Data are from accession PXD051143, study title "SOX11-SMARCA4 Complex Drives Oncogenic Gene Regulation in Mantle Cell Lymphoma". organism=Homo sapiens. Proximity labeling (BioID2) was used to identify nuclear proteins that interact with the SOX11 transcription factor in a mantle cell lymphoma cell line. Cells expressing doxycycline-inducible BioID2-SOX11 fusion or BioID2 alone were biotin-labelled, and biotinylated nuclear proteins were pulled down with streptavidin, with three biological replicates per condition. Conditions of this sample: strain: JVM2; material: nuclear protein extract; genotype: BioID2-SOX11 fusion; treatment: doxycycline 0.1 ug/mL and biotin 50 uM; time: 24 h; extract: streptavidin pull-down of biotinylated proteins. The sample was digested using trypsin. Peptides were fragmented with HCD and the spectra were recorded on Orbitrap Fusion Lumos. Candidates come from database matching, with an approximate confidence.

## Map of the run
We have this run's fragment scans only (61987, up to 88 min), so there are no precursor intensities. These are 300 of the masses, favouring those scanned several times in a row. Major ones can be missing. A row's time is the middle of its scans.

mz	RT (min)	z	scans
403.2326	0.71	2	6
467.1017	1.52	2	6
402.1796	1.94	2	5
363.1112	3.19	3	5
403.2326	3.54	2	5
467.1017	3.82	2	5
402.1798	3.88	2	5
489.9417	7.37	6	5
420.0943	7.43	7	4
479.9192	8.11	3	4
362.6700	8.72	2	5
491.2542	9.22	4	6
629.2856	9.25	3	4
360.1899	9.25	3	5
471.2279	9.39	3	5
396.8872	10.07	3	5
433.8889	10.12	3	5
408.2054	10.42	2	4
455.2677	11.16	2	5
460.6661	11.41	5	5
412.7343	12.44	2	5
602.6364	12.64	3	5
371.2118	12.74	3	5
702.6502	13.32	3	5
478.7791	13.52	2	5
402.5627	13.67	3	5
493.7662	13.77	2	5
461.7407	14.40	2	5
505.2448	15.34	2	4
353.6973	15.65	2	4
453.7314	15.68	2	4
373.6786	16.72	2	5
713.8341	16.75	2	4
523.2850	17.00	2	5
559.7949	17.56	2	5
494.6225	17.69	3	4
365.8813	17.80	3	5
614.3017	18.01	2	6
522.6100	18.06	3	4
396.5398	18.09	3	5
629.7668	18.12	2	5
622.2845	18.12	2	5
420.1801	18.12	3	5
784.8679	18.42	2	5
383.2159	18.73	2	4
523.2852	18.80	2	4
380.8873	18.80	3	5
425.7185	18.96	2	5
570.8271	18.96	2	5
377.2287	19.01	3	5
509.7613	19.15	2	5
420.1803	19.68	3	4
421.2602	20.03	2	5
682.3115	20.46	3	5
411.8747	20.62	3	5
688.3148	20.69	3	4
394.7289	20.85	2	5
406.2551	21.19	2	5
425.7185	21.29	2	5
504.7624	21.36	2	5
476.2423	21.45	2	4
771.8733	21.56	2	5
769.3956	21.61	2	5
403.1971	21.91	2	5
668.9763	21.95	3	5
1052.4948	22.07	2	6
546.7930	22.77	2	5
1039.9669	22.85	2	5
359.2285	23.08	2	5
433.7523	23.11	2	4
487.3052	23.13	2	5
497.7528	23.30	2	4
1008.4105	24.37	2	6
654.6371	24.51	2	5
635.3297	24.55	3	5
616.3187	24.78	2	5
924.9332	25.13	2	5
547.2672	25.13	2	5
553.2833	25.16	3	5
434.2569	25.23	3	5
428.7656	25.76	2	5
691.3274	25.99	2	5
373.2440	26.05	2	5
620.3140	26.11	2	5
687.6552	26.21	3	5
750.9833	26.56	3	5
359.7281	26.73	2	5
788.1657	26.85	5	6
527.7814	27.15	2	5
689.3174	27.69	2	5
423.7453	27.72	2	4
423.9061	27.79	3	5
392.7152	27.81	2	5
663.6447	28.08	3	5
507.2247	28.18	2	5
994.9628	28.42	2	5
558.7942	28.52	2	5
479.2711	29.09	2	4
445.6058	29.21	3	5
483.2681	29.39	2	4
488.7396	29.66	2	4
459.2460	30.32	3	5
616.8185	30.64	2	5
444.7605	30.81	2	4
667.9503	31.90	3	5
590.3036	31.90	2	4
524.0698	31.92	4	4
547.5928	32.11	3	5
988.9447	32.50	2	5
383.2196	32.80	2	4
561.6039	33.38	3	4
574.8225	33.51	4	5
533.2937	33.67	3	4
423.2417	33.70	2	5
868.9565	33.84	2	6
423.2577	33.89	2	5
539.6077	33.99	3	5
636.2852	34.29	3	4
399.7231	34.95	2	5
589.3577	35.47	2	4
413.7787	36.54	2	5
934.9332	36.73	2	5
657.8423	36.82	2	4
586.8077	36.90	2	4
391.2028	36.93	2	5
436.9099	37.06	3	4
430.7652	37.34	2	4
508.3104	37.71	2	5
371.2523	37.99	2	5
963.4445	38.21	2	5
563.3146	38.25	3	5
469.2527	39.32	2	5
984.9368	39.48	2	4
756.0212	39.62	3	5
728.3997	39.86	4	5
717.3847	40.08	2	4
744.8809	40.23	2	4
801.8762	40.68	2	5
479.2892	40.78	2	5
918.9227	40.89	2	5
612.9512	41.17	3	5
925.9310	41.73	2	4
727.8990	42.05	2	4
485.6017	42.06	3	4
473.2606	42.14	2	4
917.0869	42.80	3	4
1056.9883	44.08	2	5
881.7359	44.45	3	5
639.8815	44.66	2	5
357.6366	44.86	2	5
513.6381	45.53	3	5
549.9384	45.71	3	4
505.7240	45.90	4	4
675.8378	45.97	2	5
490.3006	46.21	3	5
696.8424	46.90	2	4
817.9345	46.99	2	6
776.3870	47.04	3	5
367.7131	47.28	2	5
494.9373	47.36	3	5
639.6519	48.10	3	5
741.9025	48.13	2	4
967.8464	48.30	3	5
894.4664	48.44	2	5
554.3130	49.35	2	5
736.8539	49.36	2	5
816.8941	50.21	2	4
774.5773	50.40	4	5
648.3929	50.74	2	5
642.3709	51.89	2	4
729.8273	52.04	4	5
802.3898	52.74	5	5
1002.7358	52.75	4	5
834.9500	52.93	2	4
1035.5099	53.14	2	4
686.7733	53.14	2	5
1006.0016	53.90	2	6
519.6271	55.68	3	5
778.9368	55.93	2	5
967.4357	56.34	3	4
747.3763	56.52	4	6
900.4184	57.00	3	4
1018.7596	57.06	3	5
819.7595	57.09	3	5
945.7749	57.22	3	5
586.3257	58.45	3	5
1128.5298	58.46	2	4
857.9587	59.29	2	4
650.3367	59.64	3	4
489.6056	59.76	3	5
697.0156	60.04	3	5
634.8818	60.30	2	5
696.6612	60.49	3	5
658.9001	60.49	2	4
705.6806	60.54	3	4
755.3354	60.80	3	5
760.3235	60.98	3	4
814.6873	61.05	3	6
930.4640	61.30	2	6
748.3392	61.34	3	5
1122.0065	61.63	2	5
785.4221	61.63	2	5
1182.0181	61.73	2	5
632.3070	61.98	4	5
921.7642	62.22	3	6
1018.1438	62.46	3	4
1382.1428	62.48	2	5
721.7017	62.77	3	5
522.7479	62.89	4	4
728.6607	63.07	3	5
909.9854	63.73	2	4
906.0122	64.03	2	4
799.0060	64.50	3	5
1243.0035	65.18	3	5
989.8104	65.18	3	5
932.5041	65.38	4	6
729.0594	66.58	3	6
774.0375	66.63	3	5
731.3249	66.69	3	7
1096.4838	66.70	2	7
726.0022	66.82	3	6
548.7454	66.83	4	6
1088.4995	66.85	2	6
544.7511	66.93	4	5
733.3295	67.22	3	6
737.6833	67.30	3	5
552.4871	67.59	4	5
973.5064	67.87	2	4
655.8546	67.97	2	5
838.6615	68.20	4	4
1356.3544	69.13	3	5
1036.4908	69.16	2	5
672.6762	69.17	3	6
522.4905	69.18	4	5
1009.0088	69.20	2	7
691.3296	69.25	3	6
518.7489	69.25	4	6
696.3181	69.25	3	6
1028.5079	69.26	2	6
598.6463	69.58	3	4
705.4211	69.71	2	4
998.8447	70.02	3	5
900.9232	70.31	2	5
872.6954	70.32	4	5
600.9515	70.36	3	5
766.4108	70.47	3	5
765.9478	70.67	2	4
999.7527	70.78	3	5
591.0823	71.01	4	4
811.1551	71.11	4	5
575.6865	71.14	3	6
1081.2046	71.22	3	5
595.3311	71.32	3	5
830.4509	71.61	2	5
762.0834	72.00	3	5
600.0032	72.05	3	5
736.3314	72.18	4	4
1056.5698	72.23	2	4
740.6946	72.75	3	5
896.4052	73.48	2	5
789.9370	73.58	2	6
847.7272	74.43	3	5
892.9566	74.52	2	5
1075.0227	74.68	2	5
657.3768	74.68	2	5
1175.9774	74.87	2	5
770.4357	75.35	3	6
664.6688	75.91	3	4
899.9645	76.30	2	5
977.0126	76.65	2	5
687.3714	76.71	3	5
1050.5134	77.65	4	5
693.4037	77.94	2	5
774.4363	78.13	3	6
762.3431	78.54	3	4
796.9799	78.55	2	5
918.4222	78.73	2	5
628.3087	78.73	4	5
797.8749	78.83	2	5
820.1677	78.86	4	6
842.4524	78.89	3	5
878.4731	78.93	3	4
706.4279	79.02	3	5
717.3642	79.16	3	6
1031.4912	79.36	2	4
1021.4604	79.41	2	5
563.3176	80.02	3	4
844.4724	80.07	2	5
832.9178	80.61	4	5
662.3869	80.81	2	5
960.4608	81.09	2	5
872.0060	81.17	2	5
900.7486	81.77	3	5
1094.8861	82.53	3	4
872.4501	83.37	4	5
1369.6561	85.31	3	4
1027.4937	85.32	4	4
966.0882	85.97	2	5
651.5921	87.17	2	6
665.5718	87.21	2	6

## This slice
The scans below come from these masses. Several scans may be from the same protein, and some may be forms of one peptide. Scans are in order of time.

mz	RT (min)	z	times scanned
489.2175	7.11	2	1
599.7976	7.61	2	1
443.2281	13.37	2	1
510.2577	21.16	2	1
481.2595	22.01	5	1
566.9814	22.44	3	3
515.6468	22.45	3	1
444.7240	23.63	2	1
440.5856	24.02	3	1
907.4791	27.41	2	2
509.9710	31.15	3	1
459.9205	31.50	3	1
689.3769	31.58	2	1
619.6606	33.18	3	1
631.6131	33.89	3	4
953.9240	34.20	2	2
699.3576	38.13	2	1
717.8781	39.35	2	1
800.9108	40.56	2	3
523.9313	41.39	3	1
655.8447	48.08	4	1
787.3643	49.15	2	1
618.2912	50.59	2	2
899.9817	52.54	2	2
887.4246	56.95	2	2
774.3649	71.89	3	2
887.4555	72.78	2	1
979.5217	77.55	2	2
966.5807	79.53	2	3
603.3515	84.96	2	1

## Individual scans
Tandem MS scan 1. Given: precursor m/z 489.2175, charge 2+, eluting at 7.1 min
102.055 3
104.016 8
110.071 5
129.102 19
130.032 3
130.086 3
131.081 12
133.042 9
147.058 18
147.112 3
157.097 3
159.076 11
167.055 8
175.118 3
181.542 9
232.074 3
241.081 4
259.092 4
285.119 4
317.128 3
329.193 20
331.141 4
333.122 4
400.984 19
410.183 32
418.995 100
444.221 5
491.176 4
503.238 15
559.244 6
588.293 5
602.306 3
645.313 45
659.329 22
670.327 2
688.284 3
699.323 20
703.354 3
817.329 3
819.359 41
Proposed peptides:
1. SAC(cam)GVC(pam)PGR, probability 90%
Protein: Large ribosomal subunit protein eL34 (RPL34, P49207)
Peak annotations: 175.118 = y1, 329.193 = y3, 503.238 = y4, 602.306 = y5, 659.329 = y6, 819.359 = y7, 410.183 = y7²⁺, 159.076 = b2, 131.081 = a2, 317.128 = int C(cam)GV, 331.141 = int GVC(pam), 491.176 = int C(cam)GVC(pam), 133.042 = immonium C(cam)

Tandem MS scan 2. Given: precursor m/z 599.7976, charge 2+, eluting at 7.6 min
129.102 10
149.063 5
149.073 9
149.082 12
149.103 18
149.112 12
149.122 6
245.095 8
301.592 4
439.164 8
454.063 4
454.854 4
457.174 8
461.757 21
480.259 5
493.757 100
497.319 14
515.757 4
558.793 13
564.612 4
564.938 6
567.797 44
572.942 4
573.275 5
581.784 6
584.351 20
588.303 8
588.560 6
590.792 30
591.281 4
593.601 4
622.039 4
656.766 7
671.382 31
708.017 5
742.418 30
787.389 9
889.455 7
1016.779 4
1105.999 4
Proposed peptides:
1. (pyro)-QTPM(ox)ASSPRPK, probability 99%
Protein: Heterochromatin protein 1-binding protein 3 (HP1BP3, Q5SSJ5)
Peak annotations: 497.319 = y4, 584.351 = y5, 671.382 = y6, 742.418 = y7, 889.455 = y8, 493.757 = y9²⁺, 457.174 = b4, 129.102 = y1-H2O, 461.757 = y9-CH4SO²⁺, 439.164 = b4-H2O, 567.797 = parent-CH4SO²⁺, 590.792 = parent-H2O²⁺, 591.281 = parent-NH3²⁺, 245.095 = int PM(ox)

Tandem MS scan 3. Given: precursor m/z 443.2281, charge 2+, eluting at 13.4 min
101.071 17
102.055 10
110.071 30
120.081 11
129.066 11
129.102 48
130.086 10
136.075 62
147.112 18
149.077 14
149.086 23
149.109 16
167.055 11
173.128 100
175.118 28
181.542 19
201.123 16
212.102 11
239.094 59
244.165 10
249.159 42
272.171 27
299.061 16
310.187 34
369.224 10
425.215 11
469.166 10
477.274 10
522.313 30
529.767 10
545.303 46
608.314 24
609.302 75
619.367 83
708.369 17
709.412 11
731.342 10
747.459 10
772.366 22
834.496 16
Proposed peptides:
1. LYSTM(ox)VR, probability 45%
2. IYSM(ox)SLR, probability 15%
More than one peptide fits the precursor and some of the fragments.
Protein: AT-rich interactive domain-containing protein 1A (ARID1A, O14497), if the peptide is right
Peak annotations (first sequence): 175.118 = y1, 609.302 = y5, 772.366 = y6, 545.303 = y5-CH4SO, 708.369 = y6-CH4SO, 249.159 = a2, 136.075 = immonium Y
Another precursor seems to contribute: SLQQVDEHSKPPHLR [z=4] - 201.123 = b2, 522.313 = y4, 619.367 = y5, 747.459 = y6, 834.496 = y7

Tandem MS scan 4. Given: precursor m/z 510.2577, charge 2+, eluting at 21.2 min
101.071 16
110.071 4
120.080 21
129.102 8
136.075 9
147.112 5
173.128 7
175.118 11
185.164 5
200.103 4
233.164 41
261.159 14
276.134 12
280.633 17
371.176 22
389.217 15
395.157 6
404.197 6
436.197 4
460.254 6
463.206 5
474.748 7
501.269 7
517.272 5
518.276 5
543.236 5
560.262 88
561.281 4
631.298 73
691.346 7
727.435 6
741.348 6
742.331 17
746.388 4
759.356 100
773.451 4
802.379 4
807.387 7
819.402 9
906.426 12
Proposed peptides:
1. LFQAPC(cam)QR, probability 99%
Protein: Mediator of RNA polymerase II transcription subunit 27 (MED27, Q6P2C8)
Peak annotations: 175.118 = y1, 463.206 = y3, 560.262 = y4, 280.633 = y4²⁺, 631.298 = y5, 759.356 = y6, 906.426 = y7, 261.159 = b2, 389.217 = b3, 460.254 = b4, 543.236 = y4-NH3, 742.331 = y6-NH3, 233.164 = a2, 200.103 = int QA, 276.134 = int FQ, 101.071 = immonium Q, 120.080 = immonium F

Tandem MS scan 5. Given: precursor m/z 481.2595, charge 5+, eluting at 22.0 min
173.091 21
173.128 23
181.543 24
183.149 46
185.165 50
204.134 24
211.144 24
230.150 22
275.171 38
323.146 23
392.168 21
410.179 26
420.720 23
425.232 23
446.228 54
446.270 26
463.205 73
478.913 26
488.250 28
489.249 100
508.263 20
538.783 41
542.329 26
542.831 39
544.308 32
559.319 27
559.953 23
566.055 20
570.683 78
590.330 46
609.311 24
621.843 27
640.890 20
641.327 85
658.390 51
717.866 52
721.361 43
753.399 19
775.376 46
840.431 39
Proposed peptides:
1. AAKPLPFKDPNFVHSGHGGAVAGK, probability 99%
Protein: INO80 complex subunit C (INO80C, Q6PI98)
Peak annotations: 204.134 = y2, 275.171 = y3, 559.319 = y7, 753.399 = y9, 840.431 = y10, 420.720 = y10²⁺, 489.249 = y11²⁺, 538.783 = y12²⁺, 717.866 = y15²⁺, 478.913 = y15³⁺, 775.376 = y16²⁺, 559.953 = y17³⁺, 641.327 = y19³⁺, 590.330 = b11²⁺, 183.149 = int PL-CO, 211.144 = int PL, 323.146 = int HGGA, 488.250 = int PFKD

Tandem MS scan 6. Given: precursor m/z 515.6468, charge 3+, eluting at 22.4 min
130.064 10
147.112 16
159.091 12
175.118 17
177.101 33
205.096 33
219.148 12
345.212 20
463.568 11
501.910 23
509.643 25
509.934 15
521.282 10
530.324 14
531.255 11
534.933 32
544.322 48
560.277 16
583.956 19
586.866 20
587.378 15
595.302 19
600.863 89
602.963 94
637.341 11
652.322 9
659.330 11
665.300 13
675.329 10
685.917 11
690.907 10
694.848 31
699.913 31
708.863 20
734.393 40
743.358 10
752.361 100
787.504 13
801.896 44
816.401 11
Proposed peptides:
1. QRPRPEPLIIPTK, probability 90%
Protein: Mitotic deacetylase-associated SANT domain protein (MIDEAS, Q6PJG2)
Peak annotations: 147.112 = y1, 345.212 = y3, 544.322 = b9²⁺, 600.863 = b10²⁺, 699.913 = b12²⁺, 690.907 = b12-H2O²⁺, 509.643 = parent-H2O³⁺

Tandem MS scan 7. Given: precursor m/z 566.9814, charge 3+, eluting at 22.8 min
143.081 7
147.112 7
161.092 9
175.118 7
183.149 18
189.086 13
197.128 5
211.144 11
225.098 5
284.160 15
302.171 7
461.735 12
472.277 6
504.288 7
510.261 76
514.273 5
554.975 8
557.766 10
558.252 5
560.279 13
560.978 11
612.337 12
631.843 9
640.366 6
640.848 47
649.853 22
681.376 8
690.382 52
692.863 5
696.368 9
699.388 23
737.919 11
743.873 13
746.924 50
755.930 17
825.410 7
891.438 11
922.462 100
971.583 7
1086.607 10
Proposed peptides: no peptide assigned

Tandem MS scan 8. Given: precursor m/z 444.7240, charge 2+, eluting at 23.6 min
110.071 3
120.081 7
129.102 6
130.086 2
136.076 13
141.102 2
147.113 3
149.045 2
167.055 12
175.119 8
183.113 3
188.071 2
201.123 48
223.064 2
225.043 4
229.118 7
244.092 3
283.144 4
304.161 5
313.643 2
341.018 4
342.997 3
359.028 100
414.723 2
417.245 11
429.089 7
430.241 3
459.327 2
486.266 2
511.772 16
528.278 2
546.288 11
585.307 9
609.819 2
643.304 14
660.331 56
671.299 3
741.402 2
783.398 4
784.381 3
Proposed peptides:
1. DLNELER, probability 99%
Protein: Mediator of RNA polymerase II transcription subunit 27 (MED27, Q6P2C8)
Peak annotations: 175.119 = y1, 304.161 = y2, 417.245 = y3, 546.288 = y4, 660.331 = y5, 229.118 = b2, 528.278 = y4-H2O, 643.304 = y5-NH3, 201.123 = a2, 244.092 = int NE

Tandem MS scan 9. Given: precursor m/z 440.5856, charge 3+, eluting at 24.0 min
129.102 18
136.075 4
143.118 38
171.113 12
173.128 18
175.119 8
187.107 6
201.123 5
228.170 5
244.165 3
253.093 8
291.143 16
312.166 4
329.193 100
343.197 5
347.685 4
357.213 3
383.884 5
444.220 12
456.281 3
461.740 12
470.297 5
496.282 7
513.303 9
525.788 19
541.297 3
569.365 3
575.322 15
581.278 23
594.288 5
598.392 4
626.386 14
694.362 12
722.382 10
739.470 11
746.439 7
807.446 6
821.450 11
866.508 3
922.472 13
Proposed peptides:
1. GIVKDIIHDPGR, probability 99%
Protein: Large ribosomal subunit protein uL2 (RPL8, P62917)
Peak annotations: 175.119 = y1, 329.193 = y3, 444.220 = y4, 581.278 = y5, 291.143 = y5²⁺, 694.362 = y6, 347.685 = y6²⁺, 807.446 = y7, 922.472 = y8, 461.740 = y8²⁺, 525.788 = y9²⁺, 575.322 = y10²⁺, 383.884 = y10³⁺, 171.113 = b2, 513.303 = b5, 626.386 = b6, 739.470 = b7, 496.282 = b9²⁺, 312.166 = y3-NH3, 143.118 = a2, 598.392 = a6, 228.170 = int VK, 253.093 = int HD, 343.197 = int VKD, 357.213 = int KDI, 456.281 = int IVKD, 470.297 = int KDII

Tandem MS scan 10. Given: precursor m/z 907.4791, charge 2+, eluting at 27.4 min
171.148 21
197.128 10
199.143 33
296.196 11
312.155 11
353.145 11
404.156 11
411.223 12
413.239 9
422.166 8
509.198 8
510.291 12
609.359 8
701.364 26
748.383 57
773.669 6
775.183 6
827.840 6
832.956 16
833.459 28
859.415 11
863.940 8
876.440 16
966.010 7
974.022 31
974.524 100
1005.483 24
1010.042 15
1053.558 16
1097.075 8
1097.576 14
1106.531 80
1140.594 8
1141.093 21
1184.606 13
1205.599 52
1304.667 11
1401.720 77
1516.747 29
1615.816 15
Proposed peptides:
1. VVVDPVVTEQPSTSSAAK, probability 99%
Protein: PH-interacting protein (PHIP, Q8WWQ0)
Peak annotations: 748.383 = y8, 876.440 = y9, 1005.483 = y10, 1106.531 = y11, 1205.599 = y12, 1304.667 = y13, 1401.720 = y14, 701.364 = y14²⁺, 1516.747 = y15, 1615.816 = y16, 199.143 = b2, 413.239 = b4, 510.291 = b5, 609.359 = b6, 859.415 = y9-NH3, 171.148 = a2, 197.128 = int PV, 296.196 = int PVV, 312.155 = int VDP, 411.223 = int VVDP

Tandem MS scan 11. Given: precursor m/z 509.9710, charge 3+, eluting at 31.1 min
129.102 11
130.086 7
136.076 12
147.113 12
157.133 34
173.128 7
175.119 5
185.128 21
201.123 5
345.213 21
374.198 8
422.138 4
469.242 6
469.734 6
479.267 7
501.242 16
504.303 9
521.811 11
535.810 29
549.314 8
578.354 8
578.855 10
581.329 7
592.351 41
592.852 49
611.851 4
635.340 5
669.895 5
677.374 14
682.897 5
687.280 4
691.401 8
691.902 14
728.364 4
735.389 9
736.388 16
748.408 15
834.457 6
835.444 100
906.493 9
Compared with scan 6, this peptide measures about 17.03 Da lighter. The peaks in common include that scan's y1 and y3. Shifted by that mass, divided by the ion's charge: that scan's b9²⁺ to 535.810, b10²⁺ to 592.351, b12²⁺ to 691.401.
Proposed peptides:
1. (pyro)-QRPRPEPLIIPTK, probability 99%
Protein: Mitotic deacetylase-associated SANT domain protein (MIDEAS, Q6PJG2)
Peak annotations: 147.113 = y1, 345.213 = y3, 374.198 = b6²⁺, 479.267 = b8²⁺, 535.810 = b9²⁺, 592.351 = b10²⁺, 691.401 = b12²⁺, 129.102 = y1-H2O, 130.086 = y1-NH3, 592.852 = b10²⁺ isotope
Another precursor seems to contribute: AISAQQVFR [z=2] - 175.119 = y1, 185.128 = b2, 549.314 = y4, 677.374 = y5, 748.408 = y6, 835.444 = y7

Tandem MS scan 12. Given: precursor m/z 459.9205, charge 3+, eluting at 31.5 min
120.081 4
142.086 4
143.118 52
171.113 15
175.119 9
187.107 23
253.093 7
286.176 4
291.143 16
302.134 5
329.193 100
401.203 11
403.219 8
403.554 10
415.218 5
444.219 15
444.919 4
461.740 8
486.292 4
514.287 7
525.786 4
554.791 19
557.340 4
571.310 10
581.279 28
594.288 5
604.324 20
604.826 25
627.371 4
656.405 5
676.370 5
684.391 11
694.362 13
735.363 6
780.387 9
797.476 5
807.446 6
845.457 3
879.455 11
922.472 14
Against scan 9, this peptide measures about 58.00 Da heavier. Shared peaks include scan 9's y3, y4, y5, y5²⁺, y6, y7, y8 and y8²⁺. Moved by the same mass, divided by the ion's charge: scan 9's b5 to 571.310, b6 to 684.391, b7 to 797.476, y9²⁺ to 554.791, y10²⁺ to 604.324.
Proposed peptides:
1. GIVK(cm)DIIHDPGR, probability 75%
Protein: Large ribosomal subunit protein uL2 (RPL8, P62917), if the peptide is right
Peak annotations: 175.119 = y1, 329.193 = y3, 444.219 = y4, 581.279 = y5, 291.143 = y5²⁺, 694.362 = y6, 807.446 = y7, 922.472 = y8, 461.740 = y8²⁺, 554.791 = y9²⁺, 604.324 = y10²⁺, 403.219 = y10³⁺, 171.113 = b2, 571.310 = b5, 684.391 = b6, 797.476 = b7, 143.118 = a2, 253.093 = int HD, 286.176 = int VK(cm), 302.134 = int K(cm)D, 401.203 = int VK(cm)D, 415.218 = int K(cm)DI, 514.287 = int IVK(cm)D, 403.554 = y10³⁺ isotope, 604.826 = y10²⁺ isotope

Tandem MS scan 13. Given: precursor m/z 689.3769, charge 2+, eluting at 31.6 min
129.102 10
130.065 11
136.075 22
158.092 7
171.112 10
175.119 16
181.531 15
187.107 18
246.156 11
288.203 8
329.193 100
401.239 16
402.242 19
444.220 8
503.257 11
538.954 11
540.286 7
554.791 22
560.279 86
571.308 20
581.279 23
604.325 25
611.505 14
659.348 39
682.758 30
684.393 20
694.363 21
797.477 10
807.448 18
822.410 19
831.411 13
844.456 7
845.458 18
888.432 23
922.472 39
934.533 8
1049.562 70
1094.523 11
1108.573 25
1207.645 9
Compared with scan 9, the neutral mass is about 58.00 Da heavier. Recurring here: scan 9's b2, y1, y3, y4, y5, y6, y7 and y8. Shifted by that mass, divided by the ion's charge: that scan's b5 to 571.308, b6 to 684.393, b7 to 797.477, y9²⁺ to 554.791, y10²⁺ to 604.325.
Proposed peptides:
1. GIVK(cm)DIIHDPGR, probability 75%
Protein: Large ribosomal subunit protein uL2 (RPL8, P62917), if the peptide is right
Peak annotations: 175.119 = y1, 329.193 = y3, 444.220 = y4, 581.279 = y5, 694.363 = y6, 807.448 = y7, 922.472 = y8, 1108.573 = y9, 554.791 = y9²⁺, 1207.645 = y10, 604.325 = y10²⁺, 171.112 = b2, 571.308 = b5, 684.393 = b6, 797.477 = b7, 934.533 = b8, 1049.562 = b9, 158.092 = y1-NH3

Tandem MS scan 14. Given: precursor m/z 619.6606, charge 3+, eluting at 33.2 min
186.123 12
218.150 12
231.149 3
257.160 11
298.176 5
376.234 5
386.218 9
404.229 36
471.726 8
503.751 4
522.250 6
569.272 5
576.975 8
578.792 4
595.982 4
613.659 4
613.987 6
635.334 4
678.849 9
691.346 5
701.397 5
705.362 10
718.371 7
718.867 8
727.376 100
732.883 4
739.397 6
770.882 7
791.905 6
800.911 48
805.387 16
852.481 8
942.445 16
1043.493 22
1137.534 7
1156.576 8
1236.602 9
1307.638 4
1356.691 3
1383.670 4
Proposed peptides:
1. AGKFPSLLTHNENMVAK, probability 99%
Protein: Large ribosomal subunit protein uL1 (RPL10A, P62906)
Peak annotations: 218.150 = y2, 691.346 = y6, 805.387 = y7, 942.445 = y8, 471.726 = y8²⁺, 1043.493 = y9, 522.250 = y9²⁺, 1156.576 = y10, 578.792 = y10²⁺, 635.334 = y11²⁺, 1356.691 = y12, 678.849 = y12²⁺, 727.376 = y13²⁺, 800.911 = y14²⁺, 576.975 = y15³⁺, 595.982 = y16³⁺, 257.160 = b3, 404.229 = b4, 701.397 = b7, 705.362 = b13²⁺, 770.882 = b14²⁺, 718.371 = y13-H2O²⁺, 718.867 = y13-NH3²⁺, 791.905 = y14-H2O²⁺, 386.218 = b4-H2O, 376.234 = a4, 613.659 = parent-H2O³⁺, 613.987 = parent-NH3³⁺, 186.123 = int GK, 298.176 = int PSL

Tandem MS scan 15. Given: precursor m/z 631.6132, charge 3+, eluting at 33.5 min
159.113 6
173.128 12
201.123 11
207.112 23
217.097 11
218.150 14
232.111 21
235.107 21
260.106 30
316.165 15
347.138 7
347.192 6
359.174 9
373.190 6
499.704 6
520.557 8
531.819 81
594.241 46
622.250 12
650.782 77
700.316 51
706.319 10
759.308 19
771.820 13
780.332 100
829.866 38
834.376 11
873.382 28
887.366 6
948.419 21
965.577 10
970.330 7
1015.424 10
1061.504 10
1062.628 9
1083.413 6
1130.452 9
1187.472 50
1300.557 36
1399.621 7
Proposed peptides:
1. FSVC(cam)VLGDQQHC(cam)DEAK, probability 99%
Protein: Large ribosomal subunit protein uL1 (RPL10A, P62906)
Peak annotations: 218.150 = y2, 347.192 = y3, 622.250 = y5, 759.308 = y6, 887.366 = y7, 1015.424 = y8, 1130.452 = y9, 1187.472 = y10, 594.241 = y10²⁺, 1300.557 = y11, 650.782 = y11²⁺, 1399.621 = y12, 700.316 = y12²⁺, 780.332 = y13²⁺, 520.557 = y13³⁺, 829.866 = y14²⁺, 873.382 = y15²⁺, 235.107 = b2, 201.123 = y2-NH3, 499.704 = y8-NH3²⁺, 771.820 = y13-NH3²⁺, 217.097 = b2-H2O, 316.165 = b3-H2O, 207.112 = a2, 232.111 = int VC(cam)-CO, 260.106 = int VC(cam), 347.138 = int SVC(cam), 359.174 = int VC(cam)V, 373.190 = int C(cam)VL
Another precursor seems to contribute: SLLNQC(cam)IEER [z=2] - 706.319 = y5, 834.376 = y6, 948.419 = y7, 1061.504 = y8

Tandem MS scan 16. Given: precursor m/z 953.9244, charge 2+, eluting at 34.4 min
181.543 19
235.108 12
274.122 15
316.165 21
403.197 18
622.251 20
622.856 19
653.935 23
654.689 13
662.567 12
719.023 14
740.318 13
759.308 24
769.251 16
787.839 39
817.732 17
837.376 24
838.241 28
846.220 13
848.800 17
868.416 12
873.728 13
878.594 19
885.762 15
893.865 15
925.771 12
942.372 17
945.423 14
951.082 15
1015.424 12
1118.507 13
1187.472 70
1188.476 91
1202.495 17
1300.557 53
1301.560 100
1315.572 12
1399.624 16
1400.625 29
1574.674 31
Proposed peptides:
1. FSVC(pam)VLGDQQHC(cam)DEAK, probability 40%
Protein: Large ribosomal subunit protein uL1 (RPL10A, P62906), if the peptide is right
Peak annotations: 622.251 = y5, 759.308 = y6, 1015.424 = y8, 1187.472 = y10, 1300.557 = y11, 1399.624 = y12, 235.108 = b2, 316.165 = b3-H2O, 1188.476 = y10 isotope

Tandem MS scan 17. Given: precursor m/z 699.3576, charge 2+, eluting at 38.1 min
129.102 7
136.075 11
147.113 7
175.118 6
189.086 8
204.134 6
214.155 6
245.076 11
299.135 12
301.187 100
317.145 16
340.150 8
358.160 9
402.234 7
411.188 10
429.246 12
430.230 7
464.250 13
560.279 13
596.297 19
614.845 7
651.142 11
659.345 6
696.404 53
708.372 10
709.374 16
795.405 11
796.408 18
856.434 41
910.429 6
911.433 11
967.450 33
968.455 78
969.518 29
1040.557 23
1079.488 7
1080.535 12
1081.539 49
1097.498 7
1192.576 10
Proposed peptides:
1. EDLALC(cam)PGLGPQK, probability 99%
Protein: DNA excision repair protein ERCC-1 (ERCC1, P07992)
Peak annotations: 147.113 = y1, 429.246 = y4, 696.404 = y7, 856.434 = y8, 969.518 = y9, 1040.557 = y10, 245.076 = b2, 358.160 = b3, 129.102 = y1-H2O, 340.150 = b3-H2O, 411.188 = b4-H2O
Another precursor seems to contribute: TSQLGDSPFYPGK [z=2] - 189.086 = b2, 204.134 = y2, 301.187 = y3, 317.145 = b3, 430.230 = b4, 464.250 = y4, 708.372 = y6, 795.405 = y7, 910.429 = y8, 967.450 = y9, 1080.535 = y10

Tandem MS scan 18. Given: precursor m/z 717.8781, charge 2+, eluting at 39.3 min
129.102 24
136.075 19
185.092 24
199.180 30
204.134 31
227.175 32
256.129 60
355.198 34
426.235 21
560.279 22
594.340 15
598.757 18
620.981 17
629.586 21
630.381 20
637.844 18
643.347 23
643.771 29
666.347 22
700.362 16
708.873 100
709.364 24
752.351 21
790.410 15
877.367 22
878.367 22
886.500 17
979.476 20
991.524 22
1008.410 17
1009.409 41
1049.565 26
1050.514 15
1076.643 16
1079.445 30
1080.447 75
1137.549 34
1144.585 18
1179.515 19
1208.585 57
Proposed peptides:
1. LLASANLEEVTM(ox)K, probability 90%
Protein: Protein DEK (DEK, P35659)
Peak annotations: 752.351 = y6, 979.476 = y8, 1050.514 = y9, 1137.549 = y10, 1208.585 = y11, 227.175 = b2, 129.102 = y1-H2O, 1144.585 = y11-CH4SO, 199.180 = a2, 708.873 = parent-H2O²⁺, 709.364 = parent-NH3²⁺

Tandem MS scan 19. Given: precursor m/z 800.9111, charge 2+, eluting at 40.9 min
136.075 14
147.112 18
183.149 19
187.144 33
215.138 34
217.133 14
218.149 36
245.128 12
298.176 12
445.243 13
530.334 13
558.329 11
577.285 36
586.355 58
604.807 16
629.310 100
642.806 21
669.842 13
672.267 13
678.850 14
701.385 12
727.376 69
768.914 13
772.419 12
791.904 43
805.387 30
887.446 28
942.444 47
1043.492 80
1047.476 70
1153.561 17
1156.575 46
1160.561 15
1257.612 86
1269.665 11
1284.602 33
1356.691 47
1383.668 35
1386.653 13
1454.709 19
Against scan 14, the neutral mass is about 256.15 Da lighter. Shared peaks include scan 14's y2, y7, y8, y9, y10, y12, y12²⁺ and y13²⁺. Moved by the same mass, divided by the ion's charge: scan 14's b7 to 445.243 (b4 here), b13²⁺ to 577.285 (b10²⁺ here), b14²⁺ to 642.806 (b11²⁺ here).
Proposed peptides:
1. FPSLLTHNENMVAK, probability 99%
Protein: Large ribosomal subunit protein uL1 (RPL10A, P62906)
Peak annotations: 147.112 = y1, 218.149 = y2, 805.387 = y7, 942.444 = y8, 1043.492 = y9, 1156.575 = y10, 1269.665 = y11, 1356.691 = y12, 678.850 = y12²⁺, 727.376 = y13²⁺, 245.128 = b2, 445.243 = b4, 558.329 = b5, 1153.561 = b10, 577.285 = b10²⁺, 1284.602 = b11, 642.806 = b11²⁺, 1383.668 = b12, 1454.709 = b13, 669.842 = y12-H2O²⁺, 217.133 = a2, 530.334 = a5, 791.904 = parent-H2O²⁺, 298.176 = int PSL
Another precursor seems to contribute: TLEPIC(cam)DADPSALAK [z=2] - 215.138 = b2, 586.355 = y6, 701.385 = y7, 772.419 = y8, 887.446 = y9, 1047.476 = y10, 1160.561 = y11, 1257.612 = y12, 1386.653 = y13

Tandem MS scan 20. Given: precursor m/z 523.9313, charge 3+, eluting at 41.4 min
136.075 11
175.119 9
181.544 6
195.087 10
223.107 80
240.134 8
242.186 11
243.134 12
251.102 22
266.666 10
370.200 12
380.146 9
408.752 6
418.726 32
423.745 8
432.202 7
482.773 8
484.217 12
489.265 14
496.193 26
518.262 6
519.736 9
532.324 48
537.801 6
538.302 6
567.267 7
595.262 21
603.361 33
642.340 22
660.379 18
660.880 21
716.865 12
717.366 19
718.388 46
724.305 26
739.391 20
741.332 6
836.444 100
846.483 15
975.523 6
Proposed peptides:
1. HGWDVEKDAPLFR, probability 99%
Protein: Interferon regulatory factor 2 (IRF2, P14316)
Peak annotations: 175.119 = y1, 532.324 = y4, 266.666 = y4²⁺, 603.361 = y5, 718.388 = y6, 846.483 = y7, 423.745 = y7²⁺, 975.523 = y8, 537.801 = y9²⁺, 716.865 = y12²⁺, 195.087 = b2, 496.193 = b4, 595.262 = b5, 724.305 = b6, 484.217 = b8²⁺, 519.736 = b9²⁺, 567.267 = a5, 538.302 = y9²⁺ isotope, 717.366 = y12²⁺ isotope
Another precursor seems to contribute: SYELLKPPPIC(cam)PR [z=3] - 251.102 = b2, 380.146 = b3, 432.202 = y3, 642.340 = y5, 739.391 = y6, 836.444 = y7

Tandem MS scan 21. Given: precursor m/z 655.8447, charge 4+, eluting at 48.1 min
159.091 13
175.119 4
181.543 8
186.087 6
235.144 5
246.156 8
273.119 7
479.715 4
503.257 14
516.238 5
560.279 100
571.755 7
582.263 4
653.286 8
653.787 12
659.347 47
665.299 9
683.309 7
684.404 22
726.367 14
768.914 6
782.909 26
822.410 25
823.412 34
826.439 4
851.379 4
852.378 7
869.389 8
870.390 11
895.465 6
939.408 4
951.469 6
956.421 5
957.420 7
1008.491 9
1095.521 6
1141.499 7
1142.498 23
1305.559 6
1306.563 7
Proposed peptides:
1. VTDHATTALLHYQLPQM(ox)PDVVVR, probability 60%
Protein: Mediator of RNA polymerase II transcription subunit 27 (MED27, Q6P2C8), if the peptide is right
Peak annotations: 175.119 = y1, 684.404 = y6, 726.367 = b13²⁺, 782.909 = b14²⁺, 895.465 = b16²⁺
Another precursor seems to contribute: NAHSATTWSGQYVGGAEAR [z=3] - 186.087 = b2, 246.156 = y2, 503.257 = y5, 560.279 = y6, 582.263 = b6, 659.347 = y7, 683.309 = b7, 822.410 = y8, 869.389 = b8, 956.421 = b9, 1141.499 = b11

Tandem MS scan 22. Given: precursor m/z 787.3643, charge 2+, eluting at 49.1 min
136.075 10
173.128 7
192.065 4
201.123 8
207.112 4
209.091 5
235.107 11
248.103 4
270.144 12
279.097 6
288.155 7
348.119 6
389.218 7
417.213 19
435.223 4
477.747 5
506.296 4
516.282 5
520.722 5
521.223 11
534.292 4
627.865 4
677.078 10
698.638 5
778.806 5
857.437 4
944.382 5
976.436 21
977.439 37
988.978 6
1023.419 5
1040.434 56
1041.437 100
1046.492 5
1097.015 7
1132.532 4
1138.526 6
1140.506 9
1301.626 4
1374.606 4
Proposed peptides:
1. SLSFVPGNDFEM(ox)SK, probability 90%
Protein: AT-rich interactive domain-containing protein 1A (ARID1A, O14497)
Peak annotations: 1040.434 = y9, 520.722 = y9²⁺, 201.123 = b2, 288.155 = b3, 435.223 = b4, 534.292 = b5, 976.436 = y9-CH4SO, 270.144 = b3-H2O, 417.213 = b4-H2O, 516.282 = b5-H2O, 1046.492 = b10-H2O, 173.128 = a2, 506.296 = a5

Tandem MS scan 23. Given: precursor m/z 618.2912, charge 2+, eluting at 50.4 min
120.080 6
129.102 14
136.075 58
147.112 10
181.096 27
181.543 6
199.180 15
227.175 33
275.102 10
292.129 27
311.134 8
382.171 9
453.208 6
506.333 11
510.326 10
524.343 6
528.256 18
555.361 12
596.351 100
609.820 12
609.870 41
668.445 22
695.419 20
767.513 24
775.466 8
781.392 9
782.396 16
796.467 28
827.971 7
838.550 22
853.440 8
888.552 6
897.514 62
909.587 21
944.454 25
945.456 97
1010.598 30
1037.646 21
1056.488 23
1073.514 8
Proposed peptides:
1. YQYC(cam)DFLVK, probability 99%
Protein: Mediator of RNA polymerase II transcription subunit 20 (MED20, Q9H944)
Peak annotations: 147.112 = y1, 506.333 = y4, 781.392 = y6, 944.454 = y7, 292.129 = b2, 129.102 = y1-H2O, 275.102 = b2-NH3, 120.080 = immonium F, 136.075 = immonium Y
Another precursor seems to contribute: ILITTVPPNLR [z=2] - 227.175 = b2, 596.351 = y5, 695.419 = y6, 796.467 = y7, 897.514 = y8, 1010.598 = y9

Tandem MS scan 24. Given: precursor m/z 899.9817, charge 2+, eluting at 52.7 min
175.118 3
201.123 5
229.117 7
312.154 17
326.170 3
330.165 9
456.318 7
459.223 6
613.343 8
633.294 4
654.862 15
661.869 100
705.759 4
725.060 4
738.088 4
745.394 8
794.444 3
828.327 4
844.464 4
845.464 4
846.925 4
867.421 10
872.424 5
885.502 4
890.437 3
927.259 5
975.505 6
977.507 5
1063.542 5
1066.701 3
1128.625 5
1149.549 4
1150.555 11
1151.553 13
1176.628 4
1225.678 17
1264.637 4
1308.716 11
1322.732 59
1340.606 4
Proposed peptides:
1. DITFPPGSVEATQPVLK, probability 90%
Protein: AT-rich interactive domain-containing protein 1A (ARID1A, O14497)
Peak annotations: 456.318 = y4, 885.502 = y8, 1128.625 = y11, 1225.678 = y12, 613.343 = y12²⁺, 1322.732 = y13, 661.869 = y13²⁺, 229.117 = b2, 330.165 = b3, 312.154 = b3-H2O, 459.223 = b4-H2O, 201.123 = a2

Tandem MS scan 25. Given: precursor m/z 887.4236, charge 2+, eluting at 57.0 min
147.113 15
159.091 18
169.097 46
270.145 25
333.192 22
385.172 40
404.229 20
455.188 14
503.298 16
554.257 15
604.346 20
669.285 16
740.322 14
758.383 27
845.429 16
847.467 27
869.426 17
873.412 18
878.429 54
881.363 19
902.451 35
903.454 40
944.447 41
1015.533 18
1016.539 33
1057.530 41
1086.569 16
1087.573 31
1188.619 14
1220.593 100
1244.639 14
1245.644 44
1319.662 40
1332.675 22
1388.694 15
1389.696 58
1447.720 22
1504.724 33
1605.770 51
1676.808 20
Proposed peptides:
1. NPDQVYLADYGLSYR, probability 99%
Protein: Serine/threonine-protein kinase VRK2 (VRK2, Q86Y07)
Peak annotations: 758.383 = y6, 873.412 = y7, 944.447 = y8, 1057.530 = y9, 1220.593 = y10, 1319.662 = y11, 1447.720 = y12, 455.188 = b4, 554.257 = b5

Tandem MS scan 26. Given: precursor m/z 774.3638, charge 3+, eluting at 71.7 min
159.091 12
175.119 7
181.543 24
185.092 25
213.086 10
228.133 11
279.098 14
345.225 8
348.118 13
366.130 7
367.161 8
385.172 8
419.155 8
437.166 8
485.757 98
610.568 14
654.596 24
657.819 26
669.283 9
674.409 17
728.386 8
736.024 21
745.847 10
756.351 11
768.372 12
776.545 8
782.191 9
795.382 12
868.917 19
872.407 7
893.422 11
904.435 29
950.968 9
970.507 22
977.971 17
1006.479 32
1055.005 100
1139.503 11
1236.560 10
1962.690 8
Proposed peptides:
1. N(deam)PPGFAFVEFEDPRDAADAVR, probability 95%
Protein: Serine/arginine-rich splicing factor 3 (SRSF3, P84103)
Peak annotations: 175.119 = y1, 345.225 = y3, 970.507 = y9, 485.757 = y9²⁺, 745.847 = y13²⁺, 795.382 = y14²⁺, 868.917 = y15²⁺, 904.435 = y16²⁺, 977.971 = y17²⁺, 1006.479 = y18²⁺, 1055.005 = y19²⁺, 736.024 = y20³⁺, 213.086 = b2, 367.161 = b4, 1236.560 = b11, 185.092 = a2

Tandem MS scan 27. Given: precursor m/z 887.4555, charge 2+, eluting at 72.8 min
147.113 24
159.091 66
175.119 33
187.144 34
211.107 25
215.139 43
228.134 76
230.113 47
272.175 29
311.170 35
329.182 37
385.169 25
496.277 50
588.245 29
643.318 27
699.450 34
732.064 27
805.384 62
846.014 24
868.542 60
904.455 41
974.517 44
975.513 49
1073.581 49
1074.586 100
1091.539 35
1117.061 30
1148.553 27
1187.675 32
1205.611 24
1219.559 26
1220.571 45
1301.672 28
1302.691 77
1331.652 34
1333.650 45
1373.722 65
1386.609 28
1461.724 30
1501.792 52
Proposed peptides:
1. IC(cam)QADIVEAVDIASAAK, probability 90%
Protein: WD repeat-containing protein 46 (WDR46, O15213)
Peak annotations: 147.113 = y1, 974.517 = y10, 1073.581 = y11, 588.245 = b5, 975.513 = y10 isotope

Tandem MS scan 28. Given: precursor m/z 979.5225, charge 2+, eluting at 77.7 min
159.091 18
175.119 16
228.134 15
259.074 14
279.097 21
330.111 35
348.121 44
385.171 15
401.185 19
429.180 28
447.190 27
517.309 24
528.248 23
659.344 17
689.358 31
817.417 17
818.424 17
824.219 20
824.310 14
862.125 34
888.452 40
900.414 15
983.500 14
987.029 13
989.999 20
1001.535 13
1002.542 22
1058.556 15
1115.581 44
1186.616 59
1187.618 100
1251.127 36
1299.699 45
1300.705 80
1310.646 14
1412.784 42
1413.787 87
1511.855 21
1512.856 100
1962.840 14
Proposed peptides:
1. EM(ox)AVVLLANLAQGDSLAAR, probability 99%
Protein: AT-rich interactive domain-containing protein 1A (ARID1A, O14497)
Peak annotations: 175.119 = y1, 517.309 = y5, 689.358 = y7, 817.417 = y8, 888.452 = y9, 1001.535 = y10, 1115.581 = y11, 1186.616 = y12, 1299.699 = y13, 1412.784 = y14, 1511.855 = y15, 348.121 = b3, 447.190 = b4, 659.344 = b6, 259.074 = b2-H2O, 330.111 = b3-H2O, 429.180 = b4-H2O, 528.248 = b5-H2O, 228.134 = int NL, 818.424 = y8 isotope

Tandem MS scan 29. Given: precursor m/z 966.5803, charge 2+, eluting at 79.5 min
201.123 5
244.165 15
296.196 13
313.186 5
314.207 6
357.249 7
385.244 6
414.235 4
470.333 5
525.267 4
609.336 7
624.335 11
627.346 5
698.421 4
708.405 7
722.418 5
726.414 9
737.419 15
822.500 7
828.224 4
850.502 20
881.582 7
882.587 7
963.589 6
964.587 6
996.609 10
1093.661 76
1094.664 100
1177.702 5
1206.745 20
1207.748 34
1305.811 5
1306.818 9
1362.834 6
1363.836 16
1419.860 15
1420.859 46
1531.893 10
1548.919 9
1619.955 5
Proposed peptides: unknown

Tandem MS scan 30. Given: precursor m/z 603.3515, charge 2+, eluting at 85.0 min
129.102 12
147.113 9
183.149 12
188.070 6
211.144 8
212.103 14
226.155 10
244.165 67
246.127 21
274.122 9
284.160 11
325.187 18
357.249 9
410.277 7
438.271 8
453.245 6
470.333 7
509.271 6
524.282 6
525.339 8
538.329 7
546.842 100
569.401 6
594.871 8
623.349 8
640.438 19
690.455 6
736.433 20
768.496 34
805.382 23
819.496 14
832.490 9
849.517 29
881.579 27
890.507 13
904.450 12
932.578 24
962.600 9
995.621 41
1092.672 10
Proposed peptides:
1. C(cam)LIEIFGILK, probability 90%
Protein: AT-rich interactive domain-containing protein 1A (ARID1A, O14497)
Peak annotations: 147.113 = y1, 690.455 = y6, 819.496 = y7, 932.578 = y8, 274.122 = b2, 129.102 = y1-H2O, 246.127 = a2

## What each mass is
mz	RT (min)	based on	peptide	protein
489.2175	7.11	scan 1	SAC(cam)GVC(pam)PGR	RPL34
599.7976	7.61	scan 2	(pyro)-QTPM(ox)ASSPRPK	HP1BP3
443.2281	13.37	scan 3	LYSTM(ox)VR (only a guess)	ARID1A, if the peptide is right
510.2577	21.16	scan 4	LFQAPC(cam)QR	MED27
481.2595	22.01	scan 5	AAKPLPFKDPNFVHSGHGGAVAGK	INO80C
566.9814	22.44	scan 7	not assigned	-
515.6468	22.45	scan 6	QRPRPEPLIIPTK	MIDEAS
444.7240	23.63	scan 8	DLNELER	MED27
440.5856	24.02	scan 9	GIVKDIIHDPGR	RPL8
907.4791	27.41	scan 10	VVVDPVVTEQPSTSSAAK	PHIP
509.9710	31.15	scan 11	(pyro)-QRPRPEPLIIPTK	MIDEAS
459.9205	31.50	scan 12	GIVK(cm)DIIHDPGR (uncertain)	RPL8, if the peptide is right
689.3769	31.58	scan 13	GIVK(cm)DIIHDPGR (uncertain)	RPL8, if the peptide is right
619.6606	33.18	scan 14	AGKFPSLLTHNENMVAK	RPL10A
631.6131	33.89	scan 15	FSVC(cam)VLGDQQHC(cam)DEAK	RPL10A
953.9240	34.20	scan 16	FSVC(pam)VLGDQQHC(cam)DEAK (only a guess)	RPL10A, if the peptide is right
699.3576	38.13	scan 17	EDLALC(cam)PGLGPQK	ERCC1
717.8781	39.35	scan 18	LLASANLEEVTM(ox)K	DEK
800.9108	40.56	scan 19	FPSLLTHNENMVAK	RPL10A
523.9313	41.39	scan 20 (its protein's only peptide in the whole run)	HGWDVEKDAPLFR	IRF2 (rests on one peptide)
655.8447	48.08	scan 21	VTDHATTALLHYQLPQM(ox)PDVVVR (uncertain)	MED27, if the peptide is right
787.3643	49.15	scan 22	SLSFVPGNDFEM(ox)SK	ARID1A
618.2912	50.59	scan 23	YQYC(cam)DFLVK	MED20
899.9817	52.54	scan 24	DITFPPGSVEATQPVLK	ARID1A
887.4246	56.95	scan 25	NPDQVYLADYGLSYR	VRK2
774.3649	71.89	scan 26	N(deam)PPGFAFVEFEDPRDAADAVR	SRSF3
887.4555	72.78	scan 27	IC(cam)QADIVEAVDIASAAK	WDR46
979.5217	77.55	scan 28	EM(ox)AVVLLANLAQGDSLAAR	ARID1A
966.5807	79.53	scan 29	not assigned	-
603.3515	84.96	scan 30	C(cam)LIEIFGILK	ARID1A

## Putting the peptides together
- Scans 4 and 8: 2 peptides of Mediator of RNA polymerase II transcription subunit 27 (MED27, Q6P2C8). These scans cover residues 66-72 and 276-283 of its 311 residues. Scan 21 may belong here too.
- Scans 14, 15 and 19: 3 peptides of Large ribosomal subunit protein uL1 (RPL10A, P62906). These scans cover residues 63-78 and 131-147 of its 217 residues. Scan 16 may belong here too.
- Scans 22, 24, 28 and 30: 4 peptides of AT-rich interactive domain-containing protein 1A (ARID1A, O14497). These scans cover residues 1638-1654, 1723-1732, 1990-2003 and 2165-2183 of its 2285 residues. Scan 3 may belong here too.